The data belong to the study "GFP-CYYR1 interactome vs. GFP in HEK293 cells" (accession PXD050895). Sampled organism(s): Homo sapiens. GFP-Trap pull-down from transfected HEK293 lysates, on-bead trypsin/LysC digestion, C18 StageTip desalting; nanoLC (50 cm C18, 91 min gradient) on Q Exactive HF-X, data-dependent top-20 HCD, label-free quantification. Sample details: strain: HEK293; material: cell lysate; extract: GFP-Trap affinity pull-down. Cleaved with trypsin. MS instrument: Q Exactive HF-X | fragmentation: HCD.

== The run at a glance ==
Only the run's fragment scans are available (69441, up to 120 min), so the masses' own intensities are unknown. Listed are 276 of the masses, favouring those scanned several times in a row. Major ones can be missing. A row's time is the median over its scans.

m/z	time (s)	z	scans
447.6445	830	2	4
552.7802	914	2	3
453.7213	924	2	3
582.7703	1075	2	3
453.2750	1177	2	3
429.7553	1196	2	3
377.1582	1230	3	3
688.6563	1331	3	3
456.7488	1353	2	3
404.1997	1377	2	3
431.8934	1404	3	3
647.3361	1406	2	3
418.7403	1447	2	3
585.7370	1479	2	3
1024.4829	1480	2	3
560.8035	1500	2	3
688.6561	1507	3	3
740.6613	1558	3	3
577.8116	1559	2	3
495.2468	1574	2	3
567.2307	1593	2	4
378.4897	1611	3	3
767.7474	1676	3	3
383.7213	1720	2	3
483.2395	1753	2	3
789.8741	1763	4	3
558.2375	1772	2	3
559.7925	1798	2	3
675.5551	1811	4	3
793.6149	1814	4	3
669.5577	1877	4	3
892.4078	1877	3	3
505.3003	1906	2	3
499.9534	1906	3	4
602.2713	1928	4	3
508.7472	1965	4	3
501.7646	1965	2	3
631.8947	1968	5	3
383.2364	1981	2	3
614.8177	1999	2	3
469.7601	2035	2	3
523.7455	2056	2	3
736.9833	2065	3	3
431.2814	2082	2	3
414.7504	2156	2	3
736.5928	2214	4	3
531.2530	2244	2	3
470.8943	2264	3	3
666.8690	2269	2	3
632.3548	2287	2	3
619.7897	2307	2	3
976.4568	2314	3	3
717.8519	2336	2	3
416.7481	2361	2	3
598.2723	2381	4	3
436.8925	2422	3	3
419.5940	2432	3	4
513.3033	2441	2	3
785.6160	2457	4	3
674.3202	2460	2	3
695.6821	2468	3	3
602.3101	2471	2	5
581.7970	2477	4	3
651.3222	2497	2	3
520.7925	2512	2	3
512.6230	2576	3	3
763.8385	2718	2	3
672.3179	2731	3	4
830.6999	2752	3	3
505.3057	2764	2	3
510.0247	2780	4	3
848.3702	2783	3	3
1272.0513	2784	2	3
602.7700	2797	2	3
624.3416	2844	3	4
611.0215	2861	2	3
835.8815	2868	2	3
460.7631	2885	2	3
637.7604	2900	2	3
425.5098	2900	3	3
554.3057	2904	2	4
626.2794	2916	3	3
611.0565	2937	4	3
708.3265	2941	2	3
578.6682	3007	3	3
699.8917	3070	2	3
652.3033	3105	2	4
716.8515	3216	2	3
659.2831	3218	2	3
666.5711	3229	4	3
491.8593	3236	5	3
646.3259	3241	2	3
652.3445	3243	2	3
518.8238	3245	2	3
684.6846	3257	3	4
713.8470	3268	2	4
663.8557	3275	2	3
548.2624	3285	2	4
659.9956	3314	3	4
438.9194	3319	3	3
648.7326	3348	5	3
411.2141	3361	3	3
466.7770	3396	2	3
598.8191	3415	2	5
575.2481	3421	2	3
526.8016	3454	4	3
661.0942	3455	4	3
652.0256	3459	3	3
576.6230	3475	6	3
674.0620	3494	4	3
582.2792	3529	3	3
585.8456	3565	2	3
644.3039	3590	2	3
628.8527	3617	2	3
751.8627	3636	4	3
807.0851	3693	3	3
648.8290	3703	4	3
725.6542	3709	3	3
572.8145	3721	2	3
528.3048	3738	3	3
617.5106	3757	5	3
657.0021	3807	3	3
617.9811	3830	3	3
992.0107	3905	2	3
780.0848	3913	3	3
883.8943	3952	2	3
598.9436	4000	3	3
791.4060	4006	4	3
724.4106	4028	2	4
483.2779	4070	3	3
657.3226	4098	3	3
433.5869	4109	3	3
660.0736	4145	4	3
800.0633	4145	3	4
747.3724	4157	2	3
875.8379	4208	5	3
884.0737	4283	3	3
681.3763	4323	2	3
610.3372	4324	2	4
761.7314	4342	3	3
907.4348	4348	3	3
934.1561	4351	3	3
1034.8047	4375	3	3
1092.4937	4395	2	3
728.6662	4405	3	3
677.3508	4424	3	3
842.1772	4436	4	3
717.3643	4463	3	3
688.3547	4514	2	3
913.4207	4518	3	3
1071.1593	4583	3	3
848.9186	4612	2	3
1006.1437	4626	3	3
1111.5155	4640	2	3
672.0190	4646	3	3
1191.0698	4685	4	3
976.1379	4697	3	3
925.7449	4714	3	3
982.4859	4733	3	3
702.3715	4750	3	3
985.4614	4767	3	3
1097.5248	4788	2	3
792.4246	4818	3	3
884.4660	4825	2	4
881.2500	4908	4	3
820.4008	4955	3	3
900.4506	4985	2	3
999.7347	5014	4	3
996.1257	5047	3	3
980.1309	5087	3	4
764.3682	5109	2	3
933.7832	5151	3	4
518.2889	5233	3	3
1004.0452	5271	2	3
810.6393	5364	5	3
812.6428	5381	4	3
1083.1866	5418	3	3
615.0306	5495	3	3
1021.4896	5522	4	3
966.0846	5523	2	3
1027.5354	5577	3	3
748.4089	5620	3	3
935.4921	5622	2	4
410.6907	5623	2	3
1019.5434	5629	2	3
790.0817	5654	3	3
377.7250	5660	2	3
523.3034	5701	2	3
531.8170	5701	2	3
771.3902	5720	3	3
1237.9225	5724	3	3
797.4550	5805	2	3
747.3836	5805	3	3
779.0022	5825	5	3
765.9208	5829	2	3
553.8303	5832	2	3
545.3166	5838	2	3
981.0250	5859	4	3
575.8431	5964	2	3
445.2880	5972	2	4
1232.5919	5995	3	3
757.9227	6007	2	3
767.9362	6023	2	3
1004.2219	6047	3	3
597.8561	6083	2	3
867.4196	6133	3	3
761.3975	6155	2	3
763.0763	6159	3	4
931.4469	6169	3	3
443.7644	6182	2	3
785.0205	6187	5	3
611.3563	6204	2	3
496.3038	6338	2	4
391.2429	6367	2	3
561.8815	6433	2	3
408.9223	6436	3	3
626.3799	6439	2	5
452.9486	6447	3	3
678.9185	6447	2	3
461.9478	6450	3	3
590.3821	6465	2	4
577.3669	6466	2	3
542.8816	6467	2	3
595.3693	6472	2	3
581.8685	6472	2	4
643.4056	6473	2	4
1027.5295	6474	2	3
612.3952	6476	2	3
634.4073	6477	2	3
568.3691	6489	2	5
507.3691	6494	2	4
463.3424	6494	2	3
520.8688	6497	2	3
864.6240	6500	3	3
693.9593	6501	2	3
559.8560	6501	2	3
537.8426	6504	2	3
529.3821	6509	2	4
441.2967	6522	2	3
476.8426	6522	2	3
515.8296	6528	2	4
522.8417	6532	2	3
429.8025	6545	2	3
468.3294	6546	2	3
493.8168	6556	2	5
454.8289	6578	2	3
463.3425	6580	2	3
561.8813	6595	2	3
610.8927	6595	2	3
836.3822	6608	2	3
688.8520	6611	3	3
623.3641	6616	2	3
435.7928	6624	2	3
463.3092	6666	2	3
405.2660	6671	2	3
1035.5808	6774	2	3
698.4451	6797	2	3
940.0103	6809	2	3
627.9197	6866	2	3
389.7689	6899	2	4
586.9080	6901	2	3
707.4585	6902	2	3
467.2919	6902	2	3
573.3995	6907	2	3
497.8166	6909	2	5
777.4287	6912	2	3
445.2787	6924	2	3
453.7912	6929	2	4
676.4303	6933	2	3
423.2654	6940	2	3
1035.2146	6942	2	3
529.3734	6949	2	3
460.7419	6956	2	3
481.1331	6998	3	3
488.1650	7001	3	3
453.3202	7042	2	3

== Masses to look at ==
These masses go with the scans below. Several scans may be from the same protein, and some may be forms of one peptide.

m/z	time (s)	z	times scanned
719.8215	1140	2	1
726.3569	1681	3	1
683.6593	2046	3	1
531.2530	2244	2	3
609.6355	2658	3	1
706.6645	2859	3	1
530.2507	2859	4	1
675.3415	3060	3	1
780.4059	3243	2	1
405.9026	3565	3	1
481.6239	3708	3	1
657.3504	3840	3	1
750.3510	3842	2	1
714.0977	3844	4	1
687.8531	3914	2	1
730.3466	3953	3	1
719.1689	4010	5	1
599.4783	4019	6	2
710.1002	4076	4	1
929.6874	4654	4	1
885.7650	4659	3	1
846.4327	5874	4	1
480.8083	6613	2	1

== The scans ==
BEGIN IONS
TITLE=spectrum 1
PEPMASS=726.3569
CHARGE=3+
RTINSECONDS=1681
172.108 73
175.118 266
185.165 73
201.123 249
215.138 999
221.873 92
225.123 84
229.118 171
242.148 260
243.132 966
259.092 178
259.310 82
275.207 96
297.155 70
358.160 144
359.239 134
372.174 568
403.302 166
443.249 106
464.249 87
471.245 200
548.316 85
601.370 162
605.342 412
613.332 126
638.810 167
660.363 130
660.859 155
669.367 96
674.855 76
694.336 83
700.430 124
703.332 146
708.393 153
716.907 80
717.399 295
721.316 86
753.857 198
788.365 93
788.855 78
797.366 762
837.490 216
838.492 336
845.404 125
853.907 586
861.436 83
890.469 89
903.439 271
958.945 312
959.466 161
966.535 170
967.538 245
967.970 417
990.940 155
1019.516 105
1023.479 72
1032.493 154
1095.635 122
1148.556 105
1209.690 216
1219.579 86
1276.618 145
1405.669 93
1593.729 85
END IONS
Top candidate: LEEVLSTEGAEENGNSDKKK
Assignment confidence: confident
Source protein: Protein phosphatase 1G (PPM1G, O15355)
Peak assignments: 201.123 [LS internal], 215.138 [a2], 225.123 [b2-H2O], 229.118 [EV internal], 243.132 [b2], 259.092 [EE internal], 275.207 [y2], 358.160 [EEV internal], 372.174 [b3], 403.302 [y3], 443.249 [a4], 471.245 [b4], 638.810 [y12 2+], 694.336 [y13-H2O 2+], 703.332 [y13 2+], 753.857 [y14 2+], 788.365 [y15-H2O 2+], 788.855 [y15-NH3 2+], 797.366 [y15 2+], 845.404 [y16-NH3 2+], 853.907 [y16 2+], 890.469 [y8], 903.439 [y17 2+], 958.945 [y18-H2O 2+], 959.466 [y18-NH3 2+], 967.970 [y18 2+], 1019.516 [y9], 1023.479 [y19-H2O 2+], 1032.493 [y19 2+], 1148.556 [y10], 1219.579 [y11], 1276.618 [y12], 1405.669 [y13], 1593.729 [y15]
Probably co-isolated: LQNKEHVIEALR [z=2] - 175.118 [y1], 242.148 [b2], 359.239 [y3], 601.370 [y5], 613.332 [b5], 700.430 [y6], 837.490 [y7], 966.535 [y8]

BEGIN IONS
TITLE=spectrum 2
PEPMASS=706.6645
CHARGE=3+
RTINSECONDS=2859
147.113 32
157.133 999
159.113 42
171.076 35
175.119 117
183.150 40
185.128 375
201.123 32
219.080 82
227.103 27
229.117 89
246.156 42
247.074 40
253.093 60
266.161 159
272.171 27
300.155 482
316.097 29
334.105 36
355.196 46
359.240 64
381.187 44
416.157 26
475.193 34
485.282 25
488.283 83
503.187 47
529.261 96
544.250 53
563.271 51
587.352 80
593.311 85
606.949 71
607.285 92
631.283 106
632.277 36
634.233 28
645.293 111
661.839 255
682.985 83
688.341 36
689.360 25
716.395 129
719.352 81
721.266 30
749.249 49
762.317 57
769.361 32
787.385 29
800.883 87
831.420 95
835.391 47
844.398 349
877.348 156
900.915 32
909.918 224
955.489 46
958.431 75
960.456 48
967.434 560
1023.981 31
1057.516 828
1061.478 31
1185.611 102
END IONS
Top candidate: ALDMSYDHKPEDEVELAR
Assignment confidence: confident
Source protein: Protein phosphatase 1G (PPM1G, O15355)
Peak assignments: 157.133 [a2], 175.119 [y1], 185.128 [b2], 201.123 [LD-CO internal], 219.080 [MS internal], 227.103 [PE internal], 229.117 [LD internal], 246.156 [y2], 247.074 [DM internal], 253.093 [DH internal], 266.161 [HK internal], 300.155 [b3], 316.097 [DMS-H2O internal], 334.105 [DMS internal], 355.196 [KPE internal], 359.240 [y3], 381.187 [DHK internal], 416.157 [YDH internal], 488.283 [y4], 503.187 [SYDH internal], 529.261 [y9 2+], 544.250 [YDHK internal], 587.352 [y5], 593.311 [y10 2+], 606.949 [y15 3+], 607.285 [y15 3+ 13C], 645.293 [y16 3+], 661.839 [y11 2+], 682.985 [y17 3+], 716.395 [y6], 719.352 [y12 2+], 800.883 [y13 2+], 831.420 [y7], 835.391 [y14-H2O 2+], 844.398 [y14 2+], 900.915 [y15-H2O 2+], 909.918 [y15 2+], 958.431 [y16-H2O 2+], 960.456 [y8], 967.434 [y16 2+], 1023.981 [y17 2+], 1057.516 [y9], 1061.478 [b9], 1185.611 [y10]

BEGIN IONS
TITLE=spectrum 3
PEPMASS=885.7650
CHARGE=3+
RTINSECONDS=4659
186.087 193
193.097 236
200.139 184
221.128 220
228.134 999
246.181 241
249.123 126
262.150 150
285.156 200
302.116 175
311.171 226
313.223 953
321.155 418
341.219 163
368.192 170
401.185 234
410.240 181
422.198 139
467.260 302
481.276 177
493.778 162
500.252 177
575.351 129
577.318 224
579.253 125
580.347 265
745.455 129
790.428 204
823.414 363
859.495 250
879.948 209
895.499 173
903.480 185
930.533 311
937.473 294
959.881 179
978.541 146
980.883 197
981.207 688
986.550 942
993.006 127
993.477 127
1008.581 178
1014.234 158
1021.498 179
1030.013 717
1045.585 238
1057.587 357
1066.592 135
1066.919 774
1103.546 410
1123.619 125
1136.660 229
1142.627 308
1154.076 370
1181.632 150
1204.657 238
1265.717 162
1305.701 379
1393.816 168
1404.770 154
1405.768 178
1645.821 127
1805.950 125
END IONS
Top candidate: GAGYTFGQDISETFNHANGLTLVSR
Assignment confidence: confident
Source protein: Serine/threonine-protein phosphatase 2A catalytic subunit alpha isoform (PPP2CA, P67775) (or a close relative)
Peak assignments: 186.087 [b3], 262.150 [y2], 285.156 [NGL internal], 575.351 [y5], 579.253 [b6-H2O], 745.455 [y7], 823.414 [y15 2+], 859.495 [y8], 879.948 [y16 2+], 930.533 [y9], 937.473 [y17 2+], 1021.498 [y19-NH3 2+], 1030.013 [y19 2+], 1103.546 [y20 2+], 1154.076 [y21 2+], 1181.632 [y11], 1645.821 [y15]
Probably co-isolated: IGGIGTVPVGRVETGVLKPGM[Oxidation]VVTFAPVNVTTEVK [z=4] - 228.134 [b3], 246.181 [y2], 341.219 [b4], 577.318 [y5], 790.428 [y7], 986.550 [y9], 1057.587 [y10], 1204.657 [y11], 1305.701 [y12], 1404.770 [y13]

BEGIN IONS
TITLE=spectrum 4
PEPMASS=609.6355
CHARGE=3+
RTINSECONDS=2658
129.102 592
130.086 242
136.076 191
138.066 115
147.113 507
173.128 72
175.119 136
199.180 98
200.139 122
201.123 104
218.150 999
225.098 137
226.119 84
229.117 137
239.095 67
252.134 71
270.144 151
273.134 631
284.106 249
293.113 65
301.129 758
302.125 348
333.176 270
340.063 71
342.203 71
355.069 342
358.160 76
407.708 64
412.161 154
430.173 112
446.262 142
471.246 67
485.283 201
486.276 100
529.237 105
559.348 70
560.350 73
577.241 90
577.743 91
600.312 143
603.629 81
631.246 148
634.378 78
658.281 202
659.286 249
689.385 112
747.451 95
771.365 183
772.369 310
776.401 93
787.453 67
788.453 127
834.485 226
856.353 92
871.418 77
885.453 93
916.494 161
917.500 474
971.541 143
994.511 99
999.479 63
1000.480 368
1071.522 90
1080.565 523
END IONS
Top candidate: HSEYNPQHSLLAQFR
Assignment confidence: fairly confident
Source protein: Mothers against decapentaplegic homolog 1 (SMAD1, Q15797)
Peak assignments: 136.076 [imm. Y], 175.119 [y1], 225.098 [b2], 486.276 [y8 2+], 603.629 [precursor-H2O 3+], 631.246 [b5], 747.451 [y6], 834.485 [y7], 856.353 [b7], 971.541 [y8]
Probably co-isolated: HYEVEILDAK [z=2] - 147.113 [y1], 218.150 [y2], 301.129 [b2], 333.176 [y3], 430.173 [b3], 446.262 [y4], 529.237 [b4], 559.348 [y5], 658.281 [b5], 771.365 [b6], 787.453 [y7], 916.494 [y8], 999.479 [b8]

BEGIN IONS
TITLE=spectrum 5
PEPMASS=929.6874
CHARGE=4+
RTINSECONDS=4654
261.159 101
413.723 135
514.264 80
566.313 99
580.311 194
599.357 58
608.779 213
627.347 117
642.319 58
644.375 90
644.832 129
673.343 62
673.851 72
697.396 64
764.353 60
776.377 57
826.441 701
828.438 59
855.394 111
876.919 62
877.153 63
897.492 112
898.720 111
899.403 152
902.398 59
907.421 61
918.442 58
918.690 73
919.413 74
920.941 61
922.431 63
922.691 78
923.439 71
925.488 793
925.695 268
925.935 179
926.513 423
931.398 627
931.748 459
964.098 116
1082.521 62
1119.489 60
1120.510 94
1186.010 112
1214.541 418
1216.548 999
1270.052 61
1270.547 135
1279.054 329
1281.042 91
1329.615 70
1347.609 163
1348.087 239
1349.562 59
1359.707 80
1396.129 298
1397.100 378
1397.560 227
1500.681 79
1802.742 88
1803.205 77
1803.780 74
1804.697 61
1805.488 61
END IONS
Top candidate: unknown

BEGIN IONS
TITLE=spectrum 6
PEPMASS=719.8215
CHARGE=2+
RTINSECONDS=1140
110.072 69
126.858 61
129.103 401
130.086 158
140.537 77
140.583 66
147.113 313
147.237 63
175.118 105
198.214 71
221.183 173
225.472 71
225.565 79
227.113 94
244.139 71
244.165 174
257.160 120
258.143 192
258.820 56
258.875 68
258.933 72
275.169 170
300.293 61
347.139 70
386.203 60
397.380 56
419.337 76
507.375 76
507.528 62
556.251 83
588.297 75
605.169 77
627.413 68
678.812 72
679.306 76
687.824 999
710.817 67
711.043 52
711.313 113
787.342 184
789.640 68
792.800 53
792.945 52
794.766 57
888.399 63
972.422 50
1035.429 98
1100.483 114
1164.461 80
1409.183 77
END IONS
Top candidate: SRWNQDTM[Oxidation]EQK
Assignment confidence: confident
Source protein: Splicing factor 1 (SF1, Q15637)
Peak assignments: 129.103 [y1-H2O], 130.086 [y1-NH3], 147.113 [y1], 227.113 [b2-NH3], 244.139 [b2], 257.160 [y2-H2O], 258.143 [y2-NH3], 275.169 [y2], 386.203 [y3-H2O], 588.297 [y5-CH4SO], 687.824 [precursor-CH4SO 2+], 710.817 [precursor-H2O 2+], 711.313 [precursor-NH3 2+], 787.342 [b6], 888.399 [b7], 1035.429 [b8], 1164.461 [b9]

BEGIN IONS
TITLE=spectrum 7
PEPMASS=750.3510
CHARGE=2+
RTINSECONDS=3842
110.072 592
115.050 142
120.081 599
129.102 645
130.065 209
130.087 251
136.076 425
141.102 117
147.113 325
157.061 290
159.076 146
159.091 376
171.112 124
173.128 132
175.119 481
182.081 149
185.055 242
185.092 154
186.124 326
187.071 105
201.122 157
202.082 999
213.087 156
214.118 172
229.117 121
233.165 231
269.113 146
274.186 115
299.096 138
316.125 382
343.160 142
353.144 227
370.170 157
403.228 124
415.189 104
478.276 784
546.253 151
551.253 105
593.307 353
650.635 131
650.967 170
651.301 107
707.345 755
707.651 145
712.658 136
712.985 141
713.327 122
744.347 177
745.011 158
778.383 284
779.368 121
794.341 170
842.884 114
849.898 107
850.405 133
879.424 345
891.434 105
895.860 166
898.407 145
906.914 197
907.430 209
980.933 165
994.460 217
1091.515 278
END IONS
Top candidate: HSAGTPRAESPM[Oxidation]SR
Assignment confidence: confident
Source protein: Coiled-coil domain-containing protein 9B (CCDC9B, Q6ZUT6)
Peak assignments: 110.072 [imm. H], 175.119 [y1], 551.253 [b6], 778.383 [b8], 907.430 [b9], 994.460 [b10], 1091.515 [b11]
Probably co-isolated: SNNVEMDWVLKHTGPNSPDTANDGFVR [z=4] - 202.082 [b2], 274.186 [y2], 316.125 [b3], 415.189 [b4], 478.276 [y4], 707.345 [y6], 879.424 [y8]

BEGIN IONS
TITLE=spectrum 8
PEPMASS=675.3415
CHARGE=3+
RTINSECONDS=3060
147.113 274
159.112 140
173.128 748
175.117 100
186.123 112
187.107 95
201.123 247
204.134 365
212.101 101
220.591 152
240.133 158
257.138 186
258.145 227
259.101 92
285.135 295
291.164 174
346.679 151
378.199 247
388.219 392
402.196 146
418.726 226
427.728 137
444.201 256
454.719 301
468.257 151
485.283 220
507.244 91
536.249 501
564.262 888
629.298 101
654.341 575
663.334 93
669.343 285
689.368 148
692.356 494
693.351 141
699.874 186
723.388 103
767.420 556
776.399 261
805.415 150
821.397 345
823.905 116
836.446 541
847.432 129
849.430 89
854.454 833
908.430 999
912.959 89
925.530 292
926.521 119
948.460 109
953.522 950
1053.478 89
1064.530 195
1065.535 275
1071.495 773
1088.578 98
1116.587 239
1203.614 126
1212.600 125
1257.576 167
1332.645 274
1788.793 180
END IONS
Top candidate: [Acetyl]-ACARPLISVYSEKGESSGK
Assignment confidence: confident
Source protein: Large ribosomal subunit protein uL4 (RPL4, P36578)
Peak assignments: 147.113 [y1], 173.128 [IS-CO internal], 186.123 [y2-H2O], 187.107 [y2-NH3], 201.123 [IS internal], 204.134 [y2], 240.133 [EK-H2O internal], 258.145 [EK internal], 291.164 [y3], 346.679 [y7 2+], 378.199 [y4], 402.196 [y8-H2O 2+], 418.726 [b8-H2O 2+], 427.728 [b8 2+], 444.201 [b4], 454.719 [y9 2+], 468.257 [b9-H2O 2+], 507.244 [y5], 536.249 [y10 2+], 564.262 [y6], 629.298 [y12 2+], 654.341 [b6], 669.343 [precursor-H2O 3+], 692.356 [y7], 767.420 [b7], 821.397 [y8], 823.905 [b15 2+], 836.446 [b8-H2O], 854.454 [b8], 908.430 [y9], 925.530 [a9], 953.522 [b9], 1053.478 [y10-H2O], 1071.495 [y10], 1116.587 [b10], 1203.614 [b11], 1332.645 [b12]

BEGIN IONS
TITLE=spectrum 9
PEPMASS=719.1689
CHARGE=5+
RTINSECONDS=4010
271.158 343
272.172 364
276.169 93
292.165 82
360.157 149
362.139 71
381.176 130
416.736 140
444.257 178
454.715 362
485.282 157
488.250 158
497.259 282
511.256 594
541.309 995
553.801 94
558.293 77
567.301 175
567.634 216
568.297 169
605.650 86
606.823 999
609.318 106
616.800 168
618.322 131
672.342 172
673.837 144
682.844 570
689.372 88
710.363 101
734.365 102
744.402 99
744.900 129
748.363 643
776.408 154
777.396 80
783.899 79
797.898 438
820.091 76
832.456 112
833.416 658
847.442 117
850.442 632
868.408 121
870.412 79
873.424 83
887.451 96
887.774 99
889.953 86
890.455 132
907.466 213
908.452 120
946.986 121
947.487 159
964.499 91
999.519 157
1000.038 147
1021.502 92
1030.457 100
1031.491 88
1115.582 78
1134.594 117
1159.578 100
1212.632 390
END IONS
Top candidate: LEEERHNLITEMVALNPDFKPPADYKPPATR
Assignment confidence: confident
Source protein: Splicing factor 1 (SF1, Q15637)
Peak assignments: 271.158 [y5 2+], 276.169 [y2], 292.165 [YK internal], 360.157 [EMV internal], 362.139 [TEM internal], 381.176 [PPAD internal], 416.736 [y7 2+], 444.257 [y4], 454.715 [b7 2+], 488.250 [PDFK internal], 511.256 [b8 2+], 541.309 [y5], 558.293 [y10 2+], 567.301 [y15 3+], 567.634 [y15 3+ 13C], 606.823 [y11 2+], 609.318 [b10-H2O 2+], 618.322 [b10 2+], 673.837 [b11-H2O 2+], 682.844 [b11 2+], 744.402 [y13 2+], 744.900 [y13 2+ 13C], 748.363 [b12 2+], 797.898 [b13 2+], 820.091 [y22 3+], 832.456 [y7], 833.416 [b14 2+], 850.442 [y15 2+], 889.953 [b15 2+], 890.455 [b15 2+ 13C], 907.466 [y16 2+], 946.986 [b16 2+], 947.487 [y8], 999.519 [y18 2+], 1021.502 [b8], 1115.582 [y10], 1134.594 [b9], 1212.632 [y11]

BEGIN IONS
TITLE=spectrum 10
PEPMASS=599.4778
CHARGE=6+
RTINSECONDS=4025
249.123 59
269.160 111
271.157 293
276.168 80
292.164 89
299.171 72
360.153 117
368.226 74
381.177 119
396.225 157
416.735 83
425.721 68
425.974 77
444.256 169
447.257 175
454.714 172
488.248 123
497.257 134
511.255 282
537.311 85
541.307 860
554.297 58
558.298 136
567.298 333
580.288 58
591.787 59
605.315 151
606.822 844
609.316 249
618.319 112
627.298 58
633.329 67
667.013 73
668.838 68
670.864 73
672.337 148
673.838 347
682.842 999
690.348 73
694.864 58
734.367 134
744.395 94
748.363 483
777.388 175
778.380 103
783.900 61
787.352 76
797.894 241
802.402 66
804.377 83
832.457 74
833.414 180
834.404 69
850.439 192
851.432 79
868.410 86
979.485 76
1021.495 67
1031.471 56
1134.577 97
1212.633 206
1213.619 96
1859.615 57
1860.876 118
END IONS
Same neutral mass as scan 9, in a different charge state and at about the same time. The peaks in common include that scan's y7, y7 2+, y10 2+, y11, y11 2+, y13 2+, y15 2+ and y15 3+.
Top candidate: LEEERHNLITEMVALNPDFKPPADYKPPATR
Assignment confidence: confident
Source protein: Splicing factor 1 (SF1, Q15637)
Peak assignments: 271.157 [y5 2+], 276.168 [y2], 292.164 [YK internal], 299.171 [ALN internal], 360.153 [PDF internal], 381.177 [PPAD internal], 396.225 [ALNP internal], 416.735 [y7 2+], 444.256 [y4], 454.714 [b7 2+], 488.248 [PDFK internal], 511.255 [b8 2+], 541.307 [y5], 558.298 [y10 2+], 567.298 [y15 3+], 605.315 [y16 3+], 606.822 [y11 2+], 609.316 [b10-H2O 2+], 618.319 [b10 2+], 670.864 [y12 2+], 672.337 [PPADYK internal], 673.838 [b11-H2O 2+], 682.842 [b11 2+], 744.395 [y13 2+], 748.363 [b12 2+], 797.894 [b13 2+], 832.457 [y7], 833.414 [b14 2+], 850.439 [y15 2+], 1021.495 [b8], 1134.577 [b9], 1212.633 [y11]

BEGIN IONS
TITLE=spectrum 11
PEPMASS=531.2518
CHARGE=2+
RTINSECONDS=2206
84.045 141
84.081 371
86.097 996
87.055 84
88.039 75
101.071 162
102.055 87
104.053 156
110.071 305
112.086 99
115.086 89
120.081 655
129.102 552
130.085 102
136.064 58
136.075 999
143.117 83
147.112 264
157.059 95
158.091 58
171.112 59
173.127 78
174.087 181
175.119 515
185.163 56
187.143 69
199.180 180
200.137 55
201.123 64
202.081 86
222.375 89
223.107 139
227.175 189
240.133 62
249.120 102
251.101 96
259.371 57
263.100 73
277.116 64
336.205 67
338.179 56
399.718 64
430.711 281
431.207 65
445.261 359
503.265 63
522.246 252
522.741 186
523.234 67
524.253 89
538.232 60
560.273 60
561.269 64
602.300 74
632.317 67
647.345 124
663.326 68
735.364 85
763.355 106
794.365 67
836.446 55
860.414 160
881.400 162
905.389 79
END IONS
Top candidate: NSPMEDLGAK
Assignment confidence: fairly confident
Source protein: TBC1 domain family member 9B (TBC1D9B, Q66K14)
Peak assignments: 84.045 [imm. E-H2O], 84.081 [imm. K-NH3], 86.097 [imm. L/I], 87.055 [a1], 88.039 [imm. D], 102.055 [imm. E], 104.053 [imm. M], 129.102 [y1-H2O], 130.085 [y1-NH3], 147.112 [y1], 174.087 [a2], 200.137 [y2-H2O], 201.123 [y2-NH3], 202.081 [b2], 430.711 [y8 2+], 522.246 [precursor-H2O 2+], 522.741 [precursor-NH3 2+], 632.317 [y6], 763.355 [y7], 860.414 [y8]

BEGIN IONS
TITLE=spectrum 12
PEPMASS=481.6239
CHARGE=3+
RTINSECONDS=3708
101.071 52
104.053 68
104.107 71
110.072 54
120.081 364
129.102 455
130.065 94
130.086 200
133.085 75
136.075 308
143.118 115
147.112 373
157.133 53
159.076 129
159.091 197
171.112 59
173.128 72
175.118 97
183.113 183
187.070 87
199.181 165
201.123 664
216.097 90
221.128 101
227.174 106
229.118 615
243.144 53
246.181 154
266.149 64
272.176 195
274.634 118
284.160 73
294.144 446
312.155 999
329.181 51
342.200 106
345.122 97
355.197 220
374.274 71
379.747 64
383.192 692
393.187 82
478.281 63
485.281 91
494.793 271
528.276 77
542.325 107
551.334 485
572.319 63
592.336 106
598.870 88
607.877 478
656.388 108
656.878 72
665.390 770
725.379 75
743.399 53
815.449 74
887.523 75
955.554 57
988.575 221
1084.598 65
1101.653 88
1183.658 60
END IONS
Top candidate: IDILTELRDKVK
Assignment confidence: confident
Source protein: Kinesin-like protein KIF2A (KIF2A, O00139)
Peak assignments: 129.102 [y1-H2O], 130.086 [y1-NH3], 147.112 [y1], 199.181 [IL-CO internal], 201.123 [a2], 227.174 [IL internal], 229.118 [b2], 246.181 [y2], 342.200 [b3], 374.274 [y3], 379.747 [y6 2+], 494.793 [y8 2+], 542.325 [y9-H2O 2+], 551.334 [y9 2+], 598.870 [y10-H2O 2+], 607.877 [y10 2+], 656.388 [y11-H2O 2+], 656.878 [y11-NH3 2+], 665.390 [y11 2+], 887.523 [y7], 988.575 [y8], 1101.653 [y9]

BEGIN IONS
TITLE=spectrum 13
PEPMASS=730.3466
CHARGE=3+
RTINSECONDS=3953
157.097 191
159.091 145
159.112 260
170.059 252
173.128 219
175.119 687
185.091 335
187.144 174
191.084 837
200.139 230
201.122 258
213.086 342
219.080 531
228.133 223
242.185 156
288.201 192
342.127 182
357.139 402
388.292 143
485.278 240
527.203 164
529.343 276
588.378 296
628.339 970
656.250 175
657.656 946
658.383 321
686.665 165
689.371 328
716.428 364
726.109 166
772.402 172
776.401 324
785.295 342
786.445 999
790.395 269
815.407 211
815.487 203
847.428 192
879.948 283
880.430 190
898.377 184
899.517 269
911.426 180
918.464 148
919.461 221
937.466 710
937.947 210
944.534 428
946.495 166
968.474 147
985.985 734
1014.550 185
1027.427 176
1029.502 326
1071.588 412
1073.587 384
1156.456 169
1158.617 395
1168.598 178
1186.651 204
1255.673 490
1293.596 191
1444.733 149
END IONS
Top candidate: MSPDEGQEELEEVQAELKK
Assignment confidence: confident
Source protein: Putative divalent cation/proton antiporter TMEM165 (TMEM165, Q9HC07)
Peak assignments: 191.084 [a2], 219.080 [b2], 342.127 [PDE internal], 388.292 [y3], 588.378 [y5], 656.250 [PDEGQE internal], 657.656 [y17 3+], 686.665 [y18 3+], 716.428 [y6], 815.407 [y14 2+], 815.487 [y7], 879.948 [y15 2+], 937.466 [y16 2+], 944.534 [y8], 985.985 [y17 2+], 1029.502 [y18 2+], 1073.587 [y9], 1186.651 [y10], 1444.733 [y12]

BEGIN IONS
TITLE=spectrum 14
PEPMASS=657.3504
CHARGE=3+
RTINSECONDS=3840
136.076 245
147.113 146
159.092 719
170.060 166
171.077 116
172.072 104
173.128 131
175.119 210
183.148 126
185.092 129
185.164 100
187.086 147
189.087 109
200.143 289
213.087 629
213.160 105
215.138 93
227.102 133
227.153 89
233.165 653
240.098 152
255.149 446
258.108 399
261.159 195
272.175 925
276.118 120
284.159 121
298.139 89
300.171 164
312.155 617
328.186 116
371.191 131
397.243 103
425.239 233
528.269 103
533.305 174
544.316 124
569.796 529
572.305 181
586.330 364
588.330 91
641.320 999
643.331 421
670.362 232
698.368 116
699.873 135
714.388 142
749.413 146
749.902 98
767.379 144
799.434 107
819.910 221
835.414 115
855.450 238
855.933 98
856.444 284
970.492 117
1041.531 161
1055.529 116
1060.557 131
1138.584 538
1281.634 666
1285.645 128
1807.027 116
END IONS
Top candidate: LFPDVLFPADSEHNKLK
Assignment confidence: confident
Source protein: Mitogen-activated protein kinase 8 (MAPK8, P45983)
Peak assignments: 147.113 [y1], 233.165 [a2], 261.159 [b2], 312.155 [PDV internal], 328.186 [DVL internal], 425.239 [PDVL internal], 544.316 [a5], 569.796 [y10 2+], 572.305 [b5], 643.331 [y11 2+], 699.873 [y12 2+], 749.413 [y13 2+], 855.450 [y15 2+], 855.933 [b15 2+], 970.492 [y8], 1041.531 [y9], 1138.584 [y10], 1285.645 [y11]
Probably co-isolated: WLSTSIPEAQWHSSLAR [z=3] - 175.119 [y1], 300.171 [b2], 533.305 [y5], 670.362 [y6], 856.444 [y7], 1281.634 [y11]

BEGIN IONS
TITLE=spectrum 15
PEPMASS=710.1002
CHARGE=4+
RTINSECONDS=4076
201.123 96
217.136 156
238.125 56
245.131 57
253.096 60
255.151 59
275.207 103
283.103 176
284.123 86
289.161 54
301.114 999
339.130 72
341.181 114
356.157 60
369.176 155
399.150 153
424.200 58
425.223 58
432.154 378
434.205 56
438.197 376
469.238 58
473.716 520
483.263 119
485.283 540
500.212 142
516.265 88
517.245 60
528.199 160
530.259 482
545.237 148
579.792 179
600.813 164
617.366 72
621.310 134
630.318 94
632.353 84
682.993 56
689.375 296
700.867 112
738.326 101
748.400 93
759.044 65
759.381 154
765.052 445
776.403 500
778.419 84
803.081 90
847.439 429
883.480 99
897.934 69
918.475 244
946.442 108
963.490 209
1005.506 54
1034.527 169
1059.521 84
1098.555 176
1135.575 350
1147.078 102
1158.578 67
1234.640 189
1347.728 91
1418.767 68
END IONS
Top candidate: DGQMLPGEDEPLHALVTANTMENVKK
Assignment confidence: confident
Source protein: Splicing factor 1 (SF1, Q15637)
Peak assignments: 275.207 [y2], 283.103 [b3-H2O], 284.123 [PGE internal], 301.114 [b3], 399.150 [PGED internal], 425.223 [y7 2+], 432.154 [b4], 517.245 [a5], 545.237 [b5], 617.366 [y5], 748.400 [y6], 765.052 [y21 3+], 778.419 [y14 2+], 883.480 [y16 2+], 963.490 [y8], 1005.506 [y18 2+], 1034.527 [y9], 1098.555 [y20 2+], 1135.575 [y10], 1147.078 [y21 2+], 1234.640 [y11], 1347.728 [y12], 1418.767 [y13]

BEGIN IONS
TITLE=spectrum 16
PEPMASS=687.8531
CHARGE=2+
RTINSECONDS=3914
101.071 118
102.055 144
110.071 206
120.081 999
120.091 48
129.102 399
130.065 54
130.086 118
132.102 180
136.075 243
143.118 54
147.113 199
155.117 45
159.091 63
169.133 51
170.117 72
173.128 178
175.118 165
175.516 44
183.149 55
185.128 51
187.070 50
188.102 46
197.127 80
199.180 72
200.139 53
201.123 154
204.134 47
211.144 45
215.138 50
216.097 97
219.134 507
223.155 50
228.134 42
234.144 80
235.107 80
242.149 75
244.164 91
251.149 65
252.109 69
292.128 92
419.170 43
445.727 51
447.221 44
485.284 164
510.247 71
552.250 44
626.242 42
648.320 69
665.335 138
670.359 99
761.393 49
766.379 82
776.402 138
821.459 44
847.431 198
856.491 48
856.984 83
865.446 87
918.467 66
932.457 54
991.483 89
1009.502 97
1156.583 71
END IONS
Top candidate: NTAQHLTVSGFSL
Assignment confidence: confident
Source protein: Serine/threonine-protein kinase greatwall (MASTL, Q96GX5)
Peak assignments: 101.071 [imm. Q], 110.071 [imm. H], 120.081 [imm. F], 132.102 [y1], 188.102 [a2], 197.127 [LT-H2O internal], 201.123 [y2-H2O], 215.138 [LT internal], 216.097 [b2], 219.134 [y2], 223.155 [HL-CO internal], 235.107 [FS internal], 251.149 [HL internal], 292.128 [SGF internal], 510.247 [y5], 552.250 [b5], 665.335 [b6], 766.379 [b7], 847.431 [b8-H2O], 865.446 [b8], 991.483 [b10-H2O], 1009.502 [b10], 1156.583 [b11]

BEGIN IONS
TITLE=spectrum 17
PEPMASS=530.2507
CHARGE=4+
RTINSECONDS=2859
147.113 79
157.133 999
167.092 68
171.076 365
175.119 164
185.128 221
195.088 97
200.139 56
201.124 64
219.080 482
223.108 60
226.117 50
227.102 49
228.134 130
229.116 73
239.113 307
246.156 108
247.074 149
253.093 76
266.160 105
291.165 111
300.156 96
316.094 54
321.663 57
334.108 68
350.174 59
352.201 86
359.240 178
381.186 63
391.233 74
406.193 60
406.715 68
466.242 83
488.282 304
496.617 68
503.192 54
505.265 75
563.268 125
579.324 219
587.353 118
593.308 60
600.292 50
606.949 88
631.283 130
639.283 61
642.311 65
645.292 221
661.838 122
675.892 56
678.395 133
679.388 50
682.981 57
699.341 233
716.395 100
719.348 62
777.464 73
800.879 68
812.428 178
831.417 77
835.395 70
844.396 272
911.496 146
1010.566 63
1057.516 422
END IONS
Same neutral mass as scan 2, in a different charge state and at about the same time. Shared peaks include scan 2's y10 2+, y11 2+, y12 2+, y13 2+, y14 2+, y15 3+, y16 3+ and y17 3+.
Top candidate: ALDMSYDHKPEDEVELAR
Assignment confidence: confident
Source protein: Protein phosphatase 1G (PPM1G, O15355)
Peak assignments: 157.133 [a2], 175.119 [y1], 185.128 [b2], 201.124 [LD-CO internal], 219.080 [MS internal], 227.102 [PE internal], 229.116 [LD internal], 246.156 [y2], 247.074 [DM internal], 253.093 [DH internal], 266.160 [HK internal], 300.156 [b3], 316.094 [DMS-H2O internal], 334.108 [DMS internal], 359.240 [y3], 381.186 [DHK internal], 488.282 [y4], 503.192 [SYDH internal], 563.268 [y14 3+], 587.353 [y5], 593.308 [y10 2+], 606.949 [y15 3+], 645.292 [y16 3+], 661.838 [y11 2+], 682.981 [y17 3+], 716.395 [y6], 719.348 [y12 2+], 800.879 [y13 2+], 831.417 [y7], 835.395 [y14-H2O 2+], 844.396 [y14 2+], 1057.516 [y9]

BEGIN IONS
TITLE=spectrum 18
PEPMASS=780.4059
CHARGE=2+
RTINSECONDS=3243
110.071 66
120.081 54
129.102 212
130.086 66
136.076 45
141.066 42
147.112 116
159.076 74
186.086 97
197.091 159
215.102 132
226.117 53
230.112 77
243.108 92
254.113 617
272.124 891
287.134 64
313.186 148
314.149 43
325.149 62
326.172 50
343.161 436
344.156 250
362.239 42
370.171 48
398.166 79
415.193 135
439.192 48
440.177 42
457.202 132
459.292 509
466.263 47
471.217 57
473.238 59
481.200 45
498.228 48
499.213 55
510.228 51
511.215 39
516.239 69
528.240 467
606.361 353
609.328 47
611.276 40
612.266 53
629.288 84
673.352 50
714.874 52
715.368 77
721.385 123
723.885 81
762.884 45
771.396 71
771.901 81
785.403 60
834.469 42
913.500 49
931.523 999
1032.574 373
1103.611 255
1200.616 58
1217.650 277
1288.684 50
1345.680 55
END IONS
Top candidate: [Acetyl]-ATGANATPLDFPSKK
Assignment confidence: confident
Source protein: Splicing factor 1 (SF1, Q15637)
Peak assignments: 120.081 [imm. F], 129.102 [y1-H2O], 130.086 [y1-NH3], 141.066 [TG-H2O internal], 147.112 [y1], 159.076 [TG internal], 186.086 [AN internal], 197.091 [b2-H2O], 215.102 [b2], 230.112 [TGA internal], 243.108 [GAN internal], 254.113 [b3-H2O], 272.124 [b3], 287.134 [NAT internal], 313.186 [PSK internal], 325.149 [b4-H2O], 326.172 [PLD internal], 343.161 [b4], 344.156 [TGAN internal], 362.239 [y3], 439.192 [b5-H2O], 440.177 [b5-NH3], 457.202 [b5], 459.292 [y4], 466.263 [y8 2+], 473.238 [PLDF internal], 510.228 [b6-H2O], 511.215 [b6-NH3], 528.240 [b6], 606.361 [y5], 609.328 [y11 2+], 611.276 [b7-H2O], 612.266 [b7-NH3], 629.288 [b7], 673.352 [y13 2+], 714.874 [y14-H2O 2+], 715.368 [y14-NH3 2+], 721.385 [y6], 723.885 [y14 2+], 771.396 [precursor-H2O 2+], 771.901 [precursor-H2O 2+ 13C], 834.469 [y7], 931.523 [y8], 1032.574 [y9], 1103.611 [y10], 1200.616 [y11-NH3], 1217.650 [y11], 1288.684 [y12]

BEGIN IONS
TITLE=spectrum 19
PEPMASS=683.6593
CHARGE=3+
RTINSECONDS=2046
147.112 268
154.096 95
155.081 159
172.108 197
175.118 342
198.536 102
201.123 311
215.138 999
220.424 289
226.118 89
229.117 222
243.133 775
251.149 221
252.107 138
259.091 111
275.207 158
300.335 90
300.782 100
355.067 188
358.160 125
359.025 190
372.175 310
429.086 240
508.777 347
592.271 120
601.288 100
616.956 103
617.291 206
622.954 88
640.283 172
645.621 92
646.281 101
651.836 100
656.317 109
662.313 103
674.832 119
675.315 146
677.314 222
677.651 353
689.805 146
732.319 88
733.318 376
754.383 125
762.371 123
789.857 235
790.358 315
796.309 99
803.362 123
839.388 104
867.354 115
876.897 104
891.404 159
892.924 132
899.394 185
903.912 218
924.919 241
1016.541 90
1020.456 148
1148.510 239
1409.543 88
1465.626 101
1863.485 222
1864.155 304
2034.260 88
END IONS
Relative to scan 1, the neutral mass is about 128.09 Da lighter. Recurring here: that scan's b2, b3 and y2. Moved by the same mass, divided by the ion's charge: that scan's y8 to 762.371 (y7 here), y9 to 891.404 (y8 here), y10 to 1020.456 (y9 here), y12 to 1148.510 (y11 here), y14 2+ to 689.805 (y13 2+ here).
Top candidate: LEEVLSTEGAEENGNSDKK
Assignment confidence: confident
Source protein: Protein phosphatase 1G (PPM1G, O15355)
Peak assignments: 147.112 [y1], 215.138 [a2], 243.133 [b2], 275.207 [y2], 358.160 [EEV internal], 372.175 [b3], 677.651 [precursor-H2O 3+], 689.805 [y13 2+], 733.318 [y14 2+], 754.383 [b7-H2O], 762.371 [y7], 789.857 [y15 2+], 790.358 [y15 2+ 13C], 839.388 [y16 2+], 891.404 [y8], 903.912 [y17 2+], 1020.456 [y9], 1148.510 [y11], 1465.626 [y14]

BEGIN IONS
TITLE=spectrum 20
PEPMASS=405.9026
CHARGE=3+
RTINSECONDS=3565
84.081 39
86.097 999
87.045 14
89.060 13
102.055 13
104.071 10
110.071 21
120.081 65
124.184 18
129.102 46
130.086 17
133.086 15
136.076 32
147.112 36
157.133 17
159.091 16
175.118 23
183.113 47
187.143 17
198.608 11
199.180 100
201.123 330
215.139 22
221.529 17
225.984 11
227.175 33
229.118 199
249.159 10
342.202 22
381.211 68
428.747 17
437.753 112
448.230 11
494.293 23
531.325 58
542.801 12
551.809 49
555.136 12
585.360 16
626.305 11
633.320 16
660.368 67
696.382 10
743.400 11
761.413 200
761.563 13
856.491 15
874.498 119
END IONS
Compared with scan 12, the neutral mass is about 227.16 Da lighter. Shared peaks include scan 12's b2, b3 and y1. Shifted by that mass, divided by the ion's charge: scan 12's y7 to 660.368 (y5 here), y8 to 761.413 (y6 here), y8 2+ to 381.211 (y6 2+ here), y9 to 874.498 (y7 here), y9 2+ to 437.753 (y7 2+ here).
Top candidate: IDILTELRDK
Assignment confidence: confident
Source protein: Kinesin-like protein KIF2A (KIF2A, O00139)
Peak assignments: 84.081 [imm. K-NH3], 86.097 [imm. L/I], 102.055 [imm. E], 129.102 [y1-H2O], 130.086 [y1-NH3], 147.112 [y1], 187.143 [LT-CO internal], 199.180 [IL-CO internal], 201.123 [a2], 215.139 [LT internal], 227.175 [IL internal], 229.118 [b2], 342.202 [b3], 381.211 [y6 2+], 428.747 [y7-H2O 2+], 437.753 [y7 2+], 494.293 [y8 2+], 531.325 [y4], 542.801 [y9-H2O 2+], 551.809 [y9 2+], 660.368 [y5], 743.400 [y6-H2O], 761.413 [y6], 856.491 [y7-H2O], 874.498 [y7]

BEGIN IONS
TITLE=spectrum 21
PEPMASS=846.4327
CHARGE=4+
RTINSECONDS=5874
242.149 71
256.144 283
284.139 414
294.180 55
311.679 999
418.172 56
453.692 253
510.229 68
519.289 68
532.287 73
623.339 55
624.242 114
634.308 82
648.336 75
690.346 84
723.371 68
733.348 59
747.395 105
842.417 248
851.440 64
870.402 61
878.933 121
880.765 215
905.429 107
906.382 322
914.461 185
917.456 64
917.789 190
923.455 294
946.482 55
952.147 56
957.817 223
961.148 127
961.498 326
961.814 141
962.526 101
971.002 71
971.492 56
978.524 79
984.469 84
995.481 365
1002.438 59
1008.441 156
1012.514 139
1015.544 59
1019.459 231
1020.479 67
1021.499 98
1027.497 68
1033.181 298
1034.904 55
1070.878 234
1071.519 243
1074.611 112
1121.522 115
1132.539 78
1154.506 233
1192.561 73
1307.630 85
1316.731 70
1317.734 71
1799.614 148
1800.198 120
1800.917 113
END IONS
Top candidate: DIPWPEGEEKLSDNAQSAVEILLTIDDTKR
Assignment confidence: fairly confident
Source protein: Serine/threonine-protein kinase greatwall (MASTL, Q96GX5)
Peak assignments: 519.289 [y4], 634.308 [y5], 747.395 [y6], 905.429 [b16 2+], 906.382 [b8-H2O], 957.817 [y26 3+], 984.469 [b18 2+], 1074.611 [y9], 1316.731 [y11], 1317.734 [y11 13C]

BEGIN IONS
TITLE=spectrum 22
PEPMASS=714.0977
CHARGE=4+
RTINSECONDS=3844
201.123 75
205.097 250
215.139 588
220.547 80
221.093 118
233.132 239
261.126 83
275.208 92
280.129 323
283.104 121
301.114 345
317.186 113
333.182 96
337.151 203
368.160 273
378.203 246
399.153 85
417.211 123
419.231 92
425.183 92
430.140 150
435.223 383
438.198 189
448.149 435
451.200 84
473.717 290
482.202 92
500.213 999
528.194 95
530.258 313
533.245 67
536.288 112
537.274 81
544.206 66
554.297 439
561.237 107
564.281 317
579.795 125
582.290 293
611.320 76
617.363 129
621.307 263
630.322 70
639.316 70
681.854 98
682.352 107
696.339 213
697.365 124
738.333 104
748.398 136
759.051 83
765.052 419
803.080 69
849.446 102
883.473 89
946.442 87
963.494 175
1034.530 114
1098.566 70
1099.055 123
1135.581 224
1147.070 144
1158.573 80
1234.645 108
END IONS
Compared with scan 15, the neutral mass is about 15.99 Da heavier. The peaks in common include that scan's y8, y9, y10, y11, y16 2+, y20 2+, y21 2+ and y21 3+. Shifted by that mass: that scan's b4 to 448.149, b5 to 561.237.
Top candidate: DGQM[Oxidation]LPGEDEPLHALVTANTMENVKK
Assignment confidence: confident
Source protein: Splicing factor 1 (SF1, Q15637)
Peak assignments: 275.208 [y2], 283.104 [b3-H2O], 301.114 [b3], 399.153 [PGED internal], 430.140 [b4-H2O], 448.149 [b4], 528.194 [PGEDE internal], 544.206 [b5-NH3], 561.237 [b5], 617.363 [y5], 748.398 [y6], 765.052 [y21 3+], 849.446 [y7], 883.473 [y16 2+], 963.494 [y8], 1034.530 [y9], 1098.566 [y20 2+], 1135.581 [y10], 1147.070 [y21 2+], 1234.645 [y11]

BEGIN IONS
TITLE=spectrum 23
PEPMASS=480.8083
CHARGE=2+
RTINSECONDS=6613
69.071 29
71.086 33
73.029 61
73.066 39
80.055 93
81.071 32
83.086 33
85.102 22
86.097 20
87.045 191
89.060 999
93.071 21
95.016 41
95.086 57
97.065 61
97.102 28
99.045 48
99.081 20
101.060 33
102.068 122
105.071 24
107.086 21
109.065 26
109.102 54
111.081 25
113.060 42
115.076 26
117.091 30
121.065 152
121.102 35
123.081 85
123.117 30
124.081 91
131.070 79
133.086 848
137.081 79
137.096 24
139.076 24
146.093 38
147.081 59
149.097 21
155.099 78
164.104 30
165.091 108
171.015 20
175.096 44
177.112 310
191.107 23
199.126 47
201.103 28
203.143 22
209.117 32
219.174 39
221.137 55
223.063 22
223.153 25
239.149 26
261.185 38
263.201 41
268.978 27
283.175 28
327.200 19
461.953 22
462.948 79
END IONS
Top candidate: no confident match

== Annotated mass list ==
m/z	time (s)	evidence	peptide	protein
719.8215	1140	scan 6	SRWNQDTM[Oxidation]EQK	SF1
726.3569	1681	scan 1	LEEVLSTEGAEENGNSDKKK	PPM1G
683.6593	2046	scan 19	LEEVLSTEGAEENGNSDKK	PPM1G
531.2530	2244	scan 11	NSPMEDLGAK	TBC1D9B
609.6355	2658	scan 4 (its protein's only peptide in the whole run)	HSEYNPQHSLLAQFR	SMAD1 (rests on one peptide)
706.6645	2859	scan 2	ALDMSYDHKPEDEVELAR	PPM1G
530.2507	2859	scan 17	ALDMSYDHKPEDEVELAR	PPM1G
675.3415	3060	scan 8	[Acetyl]-ACARPLISVYSEKGESSGK	RPL4
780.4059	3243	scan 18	[Acetyl]-ATGANATPLDFPSKK	SF1
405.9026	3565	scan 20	IDILTELRDK	KIF2A
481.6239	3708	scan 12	IDILTELRDKVK	KIF2A
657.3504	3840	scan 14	LFPDVLFPADSEHNKLK	MAPK8
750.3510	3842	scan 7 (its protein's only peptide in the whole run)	HSAGTPRAESPM[Oxidation]SR	CCDC9B (rests on one peptide)
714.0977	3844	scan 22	DGQM[Oxidation]LPGEDEPLHALVTANTMENVKK	SF1
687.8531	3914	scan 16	NTAQHLTVSGFSL	MASTL
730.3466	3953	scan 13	MSPDEGQEELEEVQAELKK	TMEM165
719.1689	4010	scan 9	LEEERHNLITEMVALNPDFKPPADYKPPATR	SF1
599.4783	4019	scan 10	LEEERHNLITEMVALNPDFKPPADYKPPATR	SF1
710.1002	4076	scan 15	DGQMLPGEDEPLHALVTANTMENVKK	SF1
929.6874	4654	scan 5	unlabelled	-
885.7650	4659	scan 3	GAGYTFGQDISETFNHANGLTLVSR	PPP2CA (or a close relative)
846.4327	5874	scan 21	DIPWPEGEEKLSDNAQSAVEILLTIDDTKR	MASTL
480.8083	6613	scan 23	unlabelled	-

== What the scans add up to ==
- Scans 1, 2, 17 and 19: 3 peptides of Protein phosphatase 1G (PPM1G, O15355). These scans cover residues 359-376 and 522-541 of its 546 residues.
- Scans 6, 9, 10, 15, 18 and 22: 4 peptides of Splicing factor 1 (SF1, Q15637). These scans cover residues 2-16, 20-30, 105-135 and 192-217 of its 639 residues.
- Scans 12 and 20: 2 peptides of Kinesin-like protein KIF2A (KIF2A, O00139). These scans cover residues 671-682 of its 706 residues.
- Scans 16 and 21: 2 peptides of Serine/threonine-protein kinase greatwall (MASTL, Q96GX5). These scans cover residues 794-823 and 867-879 of its 879 residues.